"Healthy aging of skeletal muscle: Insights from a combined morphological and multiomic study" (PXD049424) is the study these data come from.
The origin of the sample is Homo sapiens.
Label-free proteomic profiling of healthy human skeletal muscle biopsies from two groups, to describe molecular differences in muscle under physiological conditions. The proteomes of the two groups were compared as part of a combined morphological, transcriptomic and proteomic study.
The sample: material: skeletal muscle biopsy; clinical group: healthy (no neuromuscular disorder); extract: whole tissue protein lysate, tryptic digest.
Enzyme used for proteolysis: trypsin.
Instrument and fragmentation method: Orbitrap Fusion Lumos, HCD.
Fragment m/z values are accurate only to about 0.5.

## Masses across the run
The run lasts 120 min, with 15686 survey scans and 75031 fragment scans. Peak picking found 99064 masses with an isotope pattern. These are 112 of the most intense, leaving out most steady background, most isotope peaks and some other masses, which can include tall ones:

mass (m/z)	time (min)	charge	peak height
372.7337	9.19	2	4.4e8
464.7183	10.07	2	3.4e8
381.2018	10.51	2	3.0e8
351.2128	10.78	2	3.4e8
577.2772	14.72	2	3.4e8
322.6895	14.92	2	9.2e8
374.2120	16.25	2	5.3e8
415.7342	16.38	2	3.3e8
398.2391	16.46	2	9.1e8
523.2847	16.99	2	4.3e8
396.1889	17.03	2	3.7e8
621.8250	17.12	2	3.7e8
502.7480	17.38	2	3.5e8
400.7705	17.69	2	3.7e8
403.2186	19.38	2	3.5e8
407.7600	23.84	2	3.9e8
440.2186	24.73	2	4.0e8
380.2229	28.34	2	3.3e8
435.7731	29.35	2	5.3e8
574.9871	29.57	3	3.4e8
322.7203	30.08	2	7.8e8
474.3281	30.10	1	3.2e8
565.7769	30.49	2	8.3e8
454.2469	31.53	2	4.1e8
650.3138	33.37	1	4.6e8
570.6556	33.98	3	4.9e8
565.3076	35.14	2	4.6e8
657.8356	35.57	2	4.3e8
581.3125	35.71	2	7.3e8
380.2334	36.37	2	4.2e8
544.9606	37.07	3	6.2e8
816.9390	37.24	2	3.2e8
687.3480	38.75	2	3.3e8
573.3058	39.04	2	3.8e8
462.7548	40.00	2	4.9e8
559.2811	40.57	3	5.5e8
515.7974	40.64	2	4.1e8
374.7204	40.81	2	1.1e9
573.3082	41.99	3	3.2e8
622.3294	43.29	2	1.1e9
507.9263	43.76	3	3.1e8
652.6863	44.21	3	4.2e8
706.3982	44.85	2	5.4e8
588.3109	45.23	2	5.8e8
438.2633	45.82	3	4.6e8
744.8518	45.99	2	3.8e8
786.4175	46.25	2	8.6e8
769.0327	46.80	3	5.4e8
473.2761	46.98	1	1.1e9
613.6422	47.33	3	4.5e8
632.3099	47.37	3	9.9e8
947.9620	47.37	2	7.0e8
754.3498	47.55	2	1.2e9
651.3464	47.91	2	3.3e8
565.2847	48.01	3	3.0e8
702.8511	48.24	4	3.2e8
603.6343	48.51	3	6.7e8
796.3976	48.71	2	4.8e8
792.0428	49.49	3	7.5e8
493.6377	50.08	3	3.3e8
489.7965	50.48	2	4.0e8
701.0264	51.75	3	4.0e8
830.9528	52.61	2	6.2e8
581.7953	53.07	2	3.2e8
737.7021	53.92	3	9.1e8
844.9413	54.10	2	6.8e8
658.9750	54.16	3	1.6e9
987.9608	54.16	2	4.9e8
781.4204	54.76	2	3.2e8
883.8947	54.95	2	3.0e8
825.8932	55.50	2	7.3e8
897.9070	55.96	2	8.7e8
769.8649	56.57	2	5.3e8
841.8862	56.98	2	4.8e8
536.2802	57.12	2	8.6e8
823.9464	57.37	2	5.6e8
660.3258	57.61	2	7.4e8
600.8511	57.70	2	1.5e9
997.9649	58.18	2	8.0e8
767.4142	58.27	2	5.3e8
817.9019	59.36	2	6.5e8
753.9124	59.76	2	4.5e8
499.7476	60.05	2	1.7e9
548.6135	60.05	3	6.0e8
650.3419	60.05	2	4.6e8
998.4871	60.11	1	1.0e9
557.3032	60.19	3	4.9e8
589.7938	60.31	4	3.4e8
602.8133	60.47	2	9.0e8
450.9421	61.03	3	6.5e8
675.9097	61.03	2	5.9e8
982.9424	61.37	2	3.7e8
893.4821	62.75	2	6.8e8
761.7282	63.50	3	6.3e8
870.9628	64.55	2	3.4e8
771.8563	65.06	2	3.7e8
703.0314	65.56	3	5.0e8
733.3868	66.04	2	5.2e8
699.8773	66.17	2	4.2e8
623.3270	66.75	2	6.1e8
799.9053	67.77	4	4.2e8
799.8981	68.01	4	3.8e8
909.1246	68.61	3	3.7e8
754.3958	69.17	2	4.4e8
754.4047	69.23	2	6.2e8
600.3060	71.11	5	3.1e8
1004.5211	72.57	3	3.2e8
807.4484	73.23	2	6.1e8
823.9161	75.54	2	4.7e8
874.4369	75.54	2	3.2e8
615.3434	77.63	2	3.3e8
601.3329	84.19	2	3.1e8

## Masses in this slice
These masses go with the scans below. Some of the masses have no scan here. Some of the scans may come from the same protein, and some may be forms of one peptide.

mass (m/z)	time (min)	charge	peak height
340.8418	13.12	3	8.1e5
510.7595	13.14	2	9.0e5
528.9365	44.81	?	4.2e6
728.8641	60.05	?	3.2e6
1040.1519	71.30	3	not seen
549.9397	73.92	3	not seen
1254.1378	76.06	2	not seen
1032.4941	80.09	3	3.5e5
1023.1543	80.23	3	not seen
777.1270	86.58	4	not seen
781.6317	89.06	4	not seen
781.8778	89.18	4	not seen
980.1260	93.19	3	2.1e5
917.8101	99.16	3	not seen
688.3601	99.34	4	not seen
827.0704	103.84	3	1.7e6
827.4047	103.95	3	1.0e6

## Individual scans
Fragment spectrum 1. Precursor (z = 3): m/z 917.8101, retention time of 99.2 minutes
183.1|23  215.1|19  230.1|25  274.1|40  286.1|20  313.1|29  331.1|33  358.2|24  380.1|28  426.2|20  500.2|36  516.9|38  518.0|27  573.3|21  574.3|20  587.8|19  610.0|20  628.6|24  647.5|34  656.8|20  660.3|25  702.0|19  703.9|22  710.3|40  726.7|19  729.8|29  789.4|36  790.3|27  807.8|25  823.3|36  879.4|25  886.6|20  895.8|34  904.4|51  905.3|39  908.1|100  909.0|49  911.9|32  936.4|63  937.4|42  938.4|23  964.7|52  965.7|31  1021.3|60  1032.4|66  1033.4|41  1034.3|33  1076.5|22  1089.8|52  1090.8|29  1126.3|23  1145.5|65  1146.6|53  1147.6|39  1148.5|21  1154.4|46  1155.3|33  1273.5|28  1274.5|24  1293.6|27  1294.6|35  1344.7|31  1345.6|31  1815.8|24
Fragment ions: 274.1 = y2; 500.2 = y4; 660.3 = y5; 789.4 = y6; 904.4 = y7; 1032.4 = y8; 516.9 = y8^2; 1145.5 = y9; 1273.5 = y10; 1344.7 = y11; 729.8 = y12^2; 908.1 = y15^2; 964.7 = y16^2; 1021.3 = y17^2; 1089.8 = y18^2; 726.7 = y18^3; 1154.4 = y19^2; 879.4 = y22^3; 230.1 = b2; 331.1 = b3; 710.3 = b6; 823.3 = b7; 936.4 = b8; 1293.6 = b11; 647.5 = b11^2; 703.9 = b12^2; 1126.3 = b19^2; 313.1 = b3-H2O; 426.2 = b4-H2O; 937.4 = b8 M+1; 1274.5 = y10 M+1; 1345.6 = y11 M+1
Leading candidate: DNTIEHLLPLFLAQLKDEC[Carbamidomethyl]PEVR at M+1 (prob. 85%) or another sequence or form (prob. 15%)

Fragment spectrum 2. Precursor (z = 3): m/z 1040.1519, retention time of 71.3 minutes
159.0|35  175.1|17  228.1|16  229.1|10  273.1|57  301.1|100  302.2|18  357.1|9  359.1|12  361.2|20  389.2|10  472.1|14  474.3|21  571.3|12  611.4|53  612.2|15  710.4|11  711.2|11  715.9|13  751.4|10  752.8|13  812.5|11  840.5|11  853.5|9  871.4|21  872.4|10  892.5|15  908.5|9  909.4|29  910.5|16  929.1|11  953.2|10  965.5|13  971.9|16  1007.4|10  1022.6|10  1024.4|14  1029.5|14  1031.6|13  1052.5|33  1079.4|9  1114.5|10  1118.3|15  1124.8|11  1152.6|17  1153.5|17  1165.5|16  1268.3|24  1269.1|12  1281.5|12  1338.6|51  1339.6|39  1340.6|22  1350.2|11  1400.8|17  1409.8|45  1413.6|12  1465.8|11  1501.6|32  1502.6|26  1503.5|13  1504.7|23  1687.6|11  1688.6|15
Fragment ions: 175.1 = y1; 361.2 = y2; 474.3 = y3; 611.4 = y4; 710.4 = y5; 909.4 = y7; 1024.4 = y8; 1152.6 = y9; 1281.5 = y10; 1338.6 = y11; 1501.6 = y12; 751.4 = y12^2; 1687.6 = y13; 301.1 = b2; 871.4 = b7; 1029.5 = b9; 715.9 = b12^2; 892.5 = y7-NH3; 853.5 = b7-H2O; 1413.6 = b12-NH3; 273.1 = a2; 159.0 = imm(W); 612.2 = y4 M+1; 872.4 = b7 M+1; 910.5 = y7 M+1; 1339.6 = y11 M+1; 1502.6 = y12 M+1
Leading candidate: HYPC[Carbamidomethyl]TLVGTWNTWYGEQDQAVHLWR at M+1 (prob. 75%) or HYPC[Carbamidomethyl]TLVGTWN[Deamidated]TWYGEQDQAVHLWR (prob. 10%) or another sequence or form (prob. 15%)

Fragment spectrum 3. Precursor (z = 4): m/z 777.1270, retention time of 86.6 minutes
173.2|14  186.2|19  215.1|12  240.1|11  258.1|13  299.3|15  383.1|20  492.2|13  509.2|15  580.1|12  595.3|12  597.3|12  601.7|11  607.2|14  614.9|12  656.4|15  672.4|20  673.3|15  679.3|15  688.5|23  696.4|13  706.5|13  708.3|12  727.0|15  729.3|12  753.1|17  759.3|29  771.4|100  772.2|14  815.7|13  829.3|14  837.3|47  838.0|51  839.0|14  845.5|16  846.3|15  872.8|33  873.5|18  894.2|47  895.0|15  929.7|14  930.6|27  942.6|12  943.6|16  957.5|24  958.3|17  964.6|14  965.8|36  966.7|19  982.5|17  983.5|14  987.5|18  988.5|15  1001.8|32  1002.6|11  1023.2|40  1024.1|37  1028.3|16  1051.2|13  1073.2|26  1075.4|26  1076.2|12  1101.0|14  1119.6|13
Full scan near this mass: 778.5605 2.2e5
Fragment ions: none
Leading candidate: unidentified

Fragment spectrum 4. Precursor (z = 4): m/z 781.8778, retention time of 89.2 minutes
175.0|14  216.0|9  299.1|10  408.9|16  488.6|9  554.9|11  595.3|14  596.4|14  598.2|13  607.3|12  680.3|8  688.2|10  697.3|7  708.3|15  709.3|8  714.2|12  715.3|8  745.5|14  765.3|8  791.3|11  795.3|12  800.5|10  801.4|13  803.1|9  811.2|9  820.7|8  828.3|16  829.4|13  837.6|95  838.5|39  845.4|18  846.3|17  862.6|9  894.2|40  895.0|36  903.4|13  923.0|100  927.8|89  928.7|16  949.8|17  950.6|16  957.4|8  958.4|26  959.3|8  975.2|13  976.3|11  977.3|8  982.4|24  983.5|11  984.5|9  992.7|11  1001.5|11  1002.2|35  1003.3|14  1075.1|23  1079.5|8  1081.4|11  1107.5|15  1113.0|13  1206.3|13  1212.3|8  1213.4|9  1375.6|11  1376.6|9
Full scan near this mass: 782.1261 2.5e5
Fragment ions: 175.0 = y1; 595.3 = y4; 708.3 = y5; 845.4 = y6; 982.4 = y7; 1375.6 = y10; 837.6 = y13^2; 894.2 = y14^2; 1001.5 = y16^2; 1075.1 = y17^2; 714.2 = b7; 828.3 = b9; 975.2 = b10; 697.3 = b7-NH3; 811.2 = b9-NH3; 216.0 = a2; 958.4 = b10-NH3 or y15^2; 709.3 = y5 M+1; 983.5 = y7 M+1; 1376.6 = y10 M+1
Leading candidate: QDGNEAVGGFFSQIGQLYMVHHLWAYR at M+1 (prob. 80%) or another sequence or form (prob. 20%)

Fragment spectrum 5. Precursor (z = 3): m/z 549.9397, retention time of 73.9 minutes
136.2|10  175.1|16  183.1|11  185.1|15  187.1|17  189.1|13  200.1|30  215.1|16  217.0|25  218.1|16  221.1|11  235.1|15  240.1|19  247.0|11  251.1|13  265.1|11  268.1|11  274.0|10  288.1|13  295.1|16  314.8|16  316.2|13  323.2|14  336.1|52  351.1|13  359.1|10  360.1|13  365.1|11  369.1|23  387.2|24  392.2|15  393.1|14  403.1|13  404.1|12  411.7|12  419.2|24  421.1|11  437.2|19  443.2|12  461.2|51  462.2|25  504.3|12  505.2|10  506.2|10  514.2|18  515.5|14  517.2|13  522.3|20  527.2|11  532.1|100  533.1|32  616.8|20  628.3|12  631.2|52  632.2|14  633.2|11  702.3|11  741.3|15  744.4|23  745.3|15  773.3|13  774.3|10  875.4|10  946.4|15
Fragment ions: 175.1 = y1; 404.1 = y3; 461.2 = y4; 631.2 = y6; 744.4 = y7; 875.4 = y8; 946.4 = y9; 217.0 = b2; 702.3 = b7; 773.3 = b8; 443.2 = y4-H2O; 387.2 = b8^2 or y3-NH3; 514.2 = b5-H2O or y5-H2O; 532.1 = y5 or b5; 632.2 = y6 M+1
Leading candidate: SELSDGIAMLVAGNDR (prob. 99%)

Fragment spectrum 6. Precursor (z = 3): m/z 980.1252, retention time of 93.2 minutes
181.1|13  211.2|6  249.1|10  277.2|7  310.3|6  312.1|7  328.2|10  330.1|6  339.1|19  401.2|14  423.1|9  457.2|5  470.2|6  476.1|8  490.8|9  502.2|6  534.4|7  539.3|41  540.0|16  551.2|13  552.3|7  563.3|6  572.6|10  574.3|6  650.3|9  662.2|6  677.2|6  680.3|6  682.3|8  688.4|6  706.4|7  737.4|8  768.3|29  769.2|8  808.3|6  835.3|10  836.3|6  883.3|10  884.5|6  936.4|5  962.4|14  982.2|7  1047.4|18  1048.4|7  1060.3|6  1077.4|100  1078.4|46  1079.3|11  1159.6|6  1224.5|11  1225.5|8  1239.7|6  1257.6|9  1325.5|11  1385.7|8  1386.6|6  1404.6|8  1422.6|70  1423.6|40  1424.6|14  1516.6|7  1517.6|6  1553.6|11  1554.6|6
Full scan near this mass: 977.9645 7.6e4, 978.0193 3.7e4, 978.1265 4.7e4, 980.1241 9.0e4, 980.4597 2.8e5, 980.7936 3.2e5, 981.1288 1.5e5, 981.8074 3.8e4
Fragment ions: 401.2 = y3; 768.3 = y6; 883.3 = y7; 490.8 = y8^2; 1077.4 = y9; 539.3 = y9^2; 1224.5 = y10; 1325.5 = y11; 1422.6 = y12; 1553.6 = y13; 277.2 = b2; 835.3 = b8; 1047.4 = b10; 1257.6 = b12; 1385.7 = b13; 1516.6 = b14; 962.4 = y8-H2O; 1060.3 = y9-NH3; 1404.6 = y12-H2O; 502.2 = b5-H2O; 249.1 = a2; 769.2 = y6 M+1; 836.3 = b8 M+1; 1048.4 = b10 M+1; 1078.4 = y9 M+1; 1225.5 = y10 M+1; 1386.6 = b13 M+1; 1423.6 = y12 M+1; 1517.6 = b14 M+1; 1554.6 = y13 M+1
Leading candidate: YLGDASVEPDPLQMPTFPPDYGFPER (prob. 99%)

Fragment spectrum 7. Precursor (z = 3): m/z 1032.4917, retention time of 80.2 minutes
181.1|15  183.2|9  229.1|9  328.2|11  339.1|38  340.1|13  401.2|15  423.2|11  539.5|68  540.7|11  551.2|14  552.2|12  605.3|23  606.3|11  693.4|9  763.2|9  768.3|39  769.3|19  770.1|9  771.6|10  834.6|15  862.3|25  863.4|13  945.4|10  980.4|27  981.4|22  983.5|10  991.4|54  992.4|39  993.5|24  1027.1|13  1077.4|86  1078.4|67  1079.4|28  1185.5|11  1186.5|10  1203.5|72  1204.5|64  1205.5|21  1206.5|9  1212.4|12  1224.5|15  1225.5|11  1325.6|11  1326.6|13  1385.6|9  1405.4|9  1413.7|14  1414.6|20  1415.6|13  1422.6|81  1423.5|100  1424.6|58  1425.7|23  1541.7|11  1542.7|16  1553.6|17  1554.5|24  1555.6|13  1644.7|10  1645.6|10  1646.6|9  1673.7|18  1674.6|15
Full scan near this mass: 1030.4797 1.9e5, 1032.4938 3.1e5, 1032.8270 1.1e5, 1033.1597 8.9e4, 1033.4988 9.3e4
Fragment ions: 401.2 = y3; 768.3 = y6; 980.4 = y8; 1077.4 = y9; 539.5 = y9^2; 1224.5 = y10; 1325.6 = y11; 1422.6 = y12; 1553.6 = y13; 339.1 = b6^2; 862.3 = b8; 991.4 = b9; 1203.5 = b11; 1413.7 = b13; 1541.7 = b14; 771.6 = b14^2; 1185.5 = b11-H2O; 605.3 = y5 or b5; 769.3 = y6 M+1; 863.4 = b8 M+1; 992.4 = b9 M+1; 1078.4 = y9 M+1; 1204.5 = b11 M+1; 1225.5 = y10 M+1
Leading candidate: RYLGDASVEPDPLQMPTFPPDYGFPER at M+1 (prob. 80%) or RYLGDASVEPDPLQ[Deamidated]MPTFPPDYGFPER (prob. 5%) or another sequence or form (prob. 15%)

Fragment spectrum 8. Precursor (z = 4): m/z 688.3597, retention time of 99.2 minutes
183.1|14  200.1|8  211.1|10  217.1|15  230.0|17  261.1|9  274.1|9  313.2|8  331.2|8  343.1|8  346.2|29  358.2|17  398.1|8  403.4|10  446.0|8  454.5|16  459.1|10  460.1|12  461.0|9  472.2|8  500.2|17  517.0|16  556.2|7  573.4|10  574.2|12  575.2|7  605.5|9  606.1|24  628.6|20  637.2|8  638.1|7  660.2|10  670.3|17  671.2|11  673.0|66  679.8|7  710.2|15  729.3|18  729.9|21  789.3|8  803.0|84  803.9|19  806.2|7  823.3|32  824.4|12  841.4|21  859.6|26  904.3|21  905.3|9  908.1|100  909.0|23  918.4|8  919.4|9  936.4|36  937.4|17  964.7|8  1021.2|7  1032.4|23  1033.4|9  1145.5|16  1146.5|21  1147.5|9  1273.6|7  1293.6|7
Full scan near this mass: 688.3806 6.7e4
Fragment ions: 274.1 = y2; 500.2 = y4; 660.2 = y5; 789.3 = y6; 904.3 = y7; 1032.4 = y8; 1145.5 = y9; 1273.6 = y10; 673.0 = y11^2; 729.3 = y12^2; 803.0 = y13^2; 908.1 = y15^2; 964.7 = y16^2; 1021.2 = y17^2; 841.4 = y21^3; 230.0 = b2; 331.2 = b3; 710.2 = b6; 823.3 = b7; 936.4 = b8; 1146.5 = b10; 574.2 = b10^2; 1293.6 = b11; 313.2 = b3-H2O; 556.2 = b5-NH3; 918.4 = b8-H2O; 919.4 = b8-NH3; 859.6 = y14^2 or b22^3; 824.4 = b7 M+1; 905.3 = y7 M+1; 937.4 = b8 M+1; 1147.5 = b10 M+1
Leading candidate: DNTIEHLLPLFLAQLKDEC[Carbamidomethyl]PEVR (prob. 99%)

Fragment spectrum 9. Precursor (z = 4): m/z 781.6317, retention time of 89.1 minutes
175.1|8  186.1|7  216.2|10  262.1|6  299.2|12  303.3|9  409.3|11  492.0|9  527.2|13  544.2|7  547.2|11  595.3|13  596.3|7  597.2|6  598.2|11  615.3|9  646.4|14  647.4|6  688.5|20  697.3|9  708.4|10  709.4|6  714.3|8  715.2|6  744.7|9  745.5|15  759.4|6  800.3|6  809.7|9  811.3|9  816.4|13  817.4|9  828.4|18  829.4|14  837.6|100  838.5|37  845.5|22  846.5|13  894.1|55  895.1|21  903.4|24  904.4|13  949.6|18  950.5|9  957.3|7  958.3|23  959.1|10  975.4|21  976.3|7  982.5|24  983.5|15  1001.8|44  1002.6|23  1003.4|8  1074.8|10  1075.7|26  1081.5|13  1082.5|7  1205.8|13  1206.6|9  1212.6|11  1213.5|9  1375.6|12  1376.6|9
Fragment ions: 175.1 = y1; 409.3 = y3; 595.3 = y4; 708.4 = y5; 845.5 = y6; 982.5 = y7; 492.0 = y7^2; 1081.5 = y8; 1212.6 = y9; 1375.6 = y10; 688.5 = y10^2; 837.6 = y13^2; 894.1 = y14^2; 1001.8 = y16^2; 1205.8 = y20^2; 544.2 = b5; 615.3 = b6; 714.3 = b7; 975.4 = b10; 527.2 = b5-NH3; 598.2 = b6-NH3; 697.3 = b7-NH3; 811.3 = b9-NH3; 957.3 = b10-H2O; 216.2 = a2; 828.4 = y6-NH3 or b9; 958.3 = y15^2 or b10-NH3; 846.5 = y6 M+1; 976.3 = b10 M+1; 983.5 = y7 M+1; 1082.5 = y8 M+1; 1213.5 = y9 M+1; 1376.6 = y10 M+1
Leading candidate: QDGNEAVGGFFSQIGQLYMVHHLWAYR (prob. 99%)

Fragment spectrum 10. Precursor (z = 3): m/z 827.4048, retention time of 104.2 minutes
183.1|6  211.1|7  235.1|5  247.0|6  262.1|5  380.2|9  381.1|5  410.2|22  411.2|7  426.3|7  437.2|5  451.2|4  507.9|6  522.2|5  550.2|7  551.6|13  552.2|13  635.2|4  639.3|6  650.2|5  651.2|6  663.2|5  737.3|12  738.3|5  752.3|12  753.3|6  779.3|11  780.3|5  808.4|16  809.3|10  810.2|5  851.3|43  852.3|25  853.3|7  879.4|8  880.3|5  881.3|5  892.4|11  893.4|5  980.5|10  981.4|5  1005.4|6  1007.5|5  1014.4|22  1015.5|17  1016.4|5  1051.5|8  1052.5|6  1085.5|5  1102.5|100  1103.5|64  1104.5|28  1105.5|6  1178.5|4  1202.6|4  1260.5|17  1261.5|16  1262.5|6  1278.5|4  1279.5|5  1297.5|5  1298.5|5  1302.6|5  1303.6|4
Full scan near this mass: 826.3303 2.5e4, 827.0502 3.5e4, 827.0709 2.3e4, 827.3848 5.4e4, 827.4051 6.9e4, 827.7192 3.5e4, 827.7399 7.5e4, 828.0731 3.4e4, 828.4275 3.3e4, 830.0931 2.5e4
Fragment ions: 262.1 = y2; 522.2 = y4; 651.2 = y5; 779.3 = y6; 892.4 = y7; 1005.4 = y8; 1102.5 = y9; 552.2 = y9^2; 1302.6 = y11; 639.3 = b5; 752.3 = b6; 851.3 = b7; 426.3 = b7^2; 1014.4 = b8; 507.9 = b8^2; 1278.5 = b10; 1085.5 = y9-NH3; 1260.5 = b10-H2O; 753.3 = b6 M+1; 780.3 = y6 M+1; 852.3 = b7 M+1; 893.4 = y7 M+1; 1015.5 = b8 M+1; 1103.5 = y9 M+1; 1261.5 = b10-H2O M+1; 1303.6 = y11 M+1
Leading candidate: HGWEELVYYTVPLIQEMESR at M+1 (prob. 90%)

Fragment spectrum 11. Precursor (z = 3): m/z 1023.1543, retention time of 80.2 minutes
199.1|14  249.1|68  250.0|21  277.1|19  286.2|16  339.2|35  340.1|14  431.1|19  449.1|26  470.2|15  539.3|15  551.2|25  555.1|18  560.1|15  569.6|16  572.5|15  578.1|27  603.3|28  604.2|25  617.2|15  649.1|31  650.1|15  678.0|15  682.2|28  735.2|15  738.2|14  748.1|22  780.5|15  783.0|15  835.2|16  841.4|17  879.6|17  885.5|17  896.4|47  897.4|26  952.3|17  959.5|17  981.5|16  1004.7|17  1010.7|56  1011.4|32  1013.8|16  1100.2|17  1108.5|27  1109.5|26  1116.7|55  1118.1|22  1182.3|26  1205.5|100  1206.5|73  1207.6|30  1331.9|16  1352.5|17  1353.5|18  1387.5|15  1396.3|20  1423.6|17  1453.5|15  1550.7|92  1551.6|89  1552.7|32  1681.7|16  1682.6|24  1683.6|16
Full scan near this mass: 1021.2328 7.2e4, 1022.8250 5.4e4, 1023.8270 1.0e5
Fragment ions: 339.2 = y5^2; 896.4 = y7; 1011.4 = y8; 1108.5 = y9; 1205.5 = y10; 603.3 = y10^2; 1352.5 = y11; 1550.7 = y13; 1681.7 = y14; 841.4 = y14^2; 1010.7 = y17^2; 1116.7 = y19^2; 277.1 = b2; 449.1 = b4; 835.2 = b8; 286.2 = y2-NH3; 431.1 = b4-H2O; 249.1 = a2; 897.4 = y7 M+1; 1206.5 = y10 M+1; 1353.5 = y11 M+1; 1551.6 = y13 M+1
Leading candidate: YLGDASVEPDPLQMPTFPPDYGFPERK at M+1 (prob. 75%) or YLGDASVEPDPLQ[Deamidated]MPTFPPDYGFPERK (prob. 10%) or another sequence or form (prob. 15%)

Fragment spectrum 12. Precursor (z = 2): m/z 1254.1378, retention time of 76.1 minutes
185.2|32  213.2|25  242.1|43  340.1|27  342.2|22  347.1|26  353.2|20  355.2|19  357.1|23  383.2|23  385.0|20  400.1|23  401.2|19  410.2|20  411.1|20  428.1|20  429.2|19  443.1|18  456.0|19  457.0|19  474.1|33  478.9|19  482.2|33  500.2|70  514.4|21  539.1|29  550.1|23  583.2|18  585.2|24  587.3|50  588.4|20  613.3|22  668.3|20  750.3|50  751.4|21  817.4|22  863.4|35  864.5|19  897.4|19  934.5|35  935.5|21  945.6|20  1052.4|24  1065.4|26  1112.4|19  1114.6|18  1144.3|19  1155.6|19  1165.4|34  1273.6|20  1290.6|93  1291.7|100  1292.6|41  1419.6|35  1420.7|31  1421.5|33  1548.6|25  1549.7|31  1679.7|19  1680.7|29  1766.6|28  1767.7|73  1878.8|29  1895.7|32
Fragment ions: 474.1 = y4; 587.3 = y5; 750.3 = y6; 863.4 = y7; 934.5 = y8; 1065.4 = y9; 1290.6 = y11; 1419.6 = y12; 1548.6 = y13; 1679.7 = y14; 1766.6 = y15; 213.2 = b2; 342.2 = b3; 429.2 = b4; 500.2 = b5; 613.3 = b6; 1273.6 = y11-NH3; 411.1 = b4-H2O; 482.2 = b5-H2O; 185.2 = a2; 585.2 = a6; 588.4 = y5 M+1; 751.4 = y6 M+1; 864.5 = y7 M+1; 935.5 = y8 M+1; 1420.7 = y12 M+1
Leading candidate: LVESAIQSMEEPQMALYLQQAK (prob. 90%)

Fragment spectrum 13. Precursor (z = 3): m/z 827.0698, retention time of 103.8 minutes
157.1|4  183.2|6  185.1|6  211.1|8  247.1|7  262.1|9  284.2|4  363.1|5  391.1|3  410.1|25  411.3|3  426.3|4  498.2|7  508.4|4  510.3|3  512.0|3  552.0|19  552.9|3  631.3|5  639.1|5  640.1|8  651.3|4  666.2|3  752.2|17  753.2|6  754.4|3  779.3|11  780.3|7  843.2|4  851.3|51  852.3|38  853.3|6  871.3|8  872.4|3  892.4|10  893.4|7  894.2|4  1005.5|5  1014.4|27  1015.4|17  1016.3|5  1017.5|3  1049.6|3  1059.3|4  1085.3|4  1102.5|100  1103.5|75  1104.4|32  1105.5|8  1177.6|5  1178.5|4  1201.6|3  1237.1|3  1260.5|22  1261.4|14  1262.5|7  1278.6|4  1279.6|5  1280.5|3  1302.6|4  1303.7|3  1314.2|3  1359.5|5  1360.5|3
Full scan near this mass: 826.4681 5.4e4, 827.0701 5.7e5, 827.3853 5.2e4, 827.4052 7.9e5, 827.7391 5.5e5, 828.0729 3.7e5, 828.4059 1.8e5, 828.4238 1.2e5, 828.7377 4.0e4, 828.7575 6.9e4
Fragment ions: 262.1 = y2; 391.1 = y3; 651.3 = y5; 779.3 = y6; 892.4 = y7; 1005.5 = y8; 1102.5 = y9; 552.0 = y9^2; 1201.6 = y10; 1302.6 = y11; 510.3 = b4; 639.1 = b5; 752.2 = b6; 851.3 = b7; 426.3 = b7^2; 1014.4 = b8; 1177.6 = b9; 1278.6 = b10; 640.1 = b10^2; 157.1 = y1-H2O; 363.1 = b3-H2O; 1260.5 = b10-H2O; 1359.5 = b11-H2O; 753.2 = b6 M+1; 780.3 = y6 M+1; 893.4 = y7 M+1; 1015.4 = b8 M+1; 1103.5 = y9 M+1; 1178.5 = b9 M+1; 1261.4 = b10-H2O M+1; 1303.7 = y11 M+1; 1360.5 = b11-H2O M+1
Leading candidate: HGWEELVYYTVPLIQEMESR (prob. 99%)

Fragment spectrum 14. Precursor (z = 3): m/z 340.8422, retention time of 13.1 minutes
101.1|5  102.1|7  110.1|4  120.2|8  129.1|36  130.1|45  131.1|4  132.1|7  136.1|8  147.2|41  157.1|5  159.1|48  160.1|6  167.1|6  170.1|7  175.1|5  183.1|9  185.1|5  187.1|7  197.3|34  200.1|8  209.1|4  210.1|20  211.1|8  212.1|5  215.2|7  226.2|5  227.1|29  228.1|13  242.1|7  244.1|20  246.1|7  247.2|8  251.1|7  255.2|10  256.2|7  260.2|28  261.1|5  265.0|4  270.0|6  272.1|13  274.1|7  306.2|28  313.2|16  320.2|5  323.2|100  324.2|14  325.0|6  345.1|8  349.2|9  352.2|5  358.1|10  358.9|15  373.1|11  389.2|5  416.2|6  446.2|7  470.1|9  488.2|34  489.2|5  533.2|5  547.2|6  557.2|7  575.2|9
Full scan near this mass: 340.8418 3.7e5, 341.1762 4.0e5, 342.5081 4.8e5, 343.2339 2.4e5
Fragment ions: 147.2 = y1; 260.2 = y2; 446.2 = y3; 533.2 = y4; 389.2 = y6^2; 244.1 = b2; 373.1 = b3; 488.2 = b4; 575.2 = b5; 129.1 = y1-H2O; 242.1 = y2-H2O; 227.1 = b2-NH3; 470.1 = b4-H2O; 345.1 = a3; 159.1 = imm(W); 489.2 = b4 M+1
Leading candidate: SREDSWLK (prob. 99%)

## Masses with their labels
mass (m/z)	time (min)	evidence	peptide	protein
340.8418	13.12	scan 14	SREDSWLK	NIPSNAP2
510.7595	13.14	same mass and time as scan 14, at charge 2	SREDSWLK	NIPSNAP2
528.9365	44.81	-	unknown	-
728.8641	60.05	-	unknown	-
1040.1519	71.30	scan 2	HYPC[Carbamidomethyl]TLVGTWNTWYGEQDQAVHLWR at M+1 (modification uncertain)	NIPSNAP2
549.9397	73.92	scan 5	SELSDGIAMLVAGNDR	TRIM54
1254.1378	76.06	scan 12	LVESAIQSMEEPQMALYLQQAK	TRIM54
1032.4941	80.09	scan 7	RYLGDASVEPDPLQMPTFPPDYGFPER at M+1 (uncertain)	NDUFB7
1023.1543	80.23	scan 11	YLGDASVEPDPLQMPTFPPDYGFPERK at M+1 (uncertain)	NDUFB7
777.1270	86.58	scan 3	unknown	-
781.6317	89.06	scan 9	QDGNEAVGGFFSQIGQLYMVHHLWAYR	NIPSNAP2
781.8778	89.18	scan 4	QDGNEAVGGFFSQIGQLYMVHHLWAYR at M+1 (uncertain)	NIPSNAP2, if the peptide is right
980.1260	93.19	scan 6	YLGDASVEPDPLQMPTFPPDYGFPER	NDUFB7
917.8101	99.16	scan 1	DNTIEHLLPLFLAQLKDEC[Carbamidomethyl]PEVR at M+1	PPP2R1A
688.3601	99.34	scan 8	DNTIEHLLPLFLAQLKDEC[Carbamidomethyl]PEVR	PPP2R1A
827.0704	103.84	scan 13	HGWEELVYYTVPLIQEMESR	NIPSNAP2
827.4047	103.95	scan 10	HGWEELVYYTVPLIQEMESR at M+1	NIPSNAP2

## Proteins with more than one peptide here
- Scans 2, 9, 10, 13 and 14: 4 peptides of Protein NipSnap homolog 2 (NIPSNAP2, O75323). These scans cover residues 40-47, 105-129, 214-240 and 256-275 of its 286 residues. Scan 4 may belong here too.
- Scans 5 and 12: 2 peptides of Tripartite motif-containing protein 54 (TRIM54, Q9BYV2). These scans cover residues 172-187 and 263-284 of its 358 residues.
- Scans 6, 7 and 11: 3 peptides of NADH dehydrogenase [ubiquinone] 1 beta subcomplex subunit 7 (NDUFB7, P17568). These scans cover residues 8-35 of its 137 residues.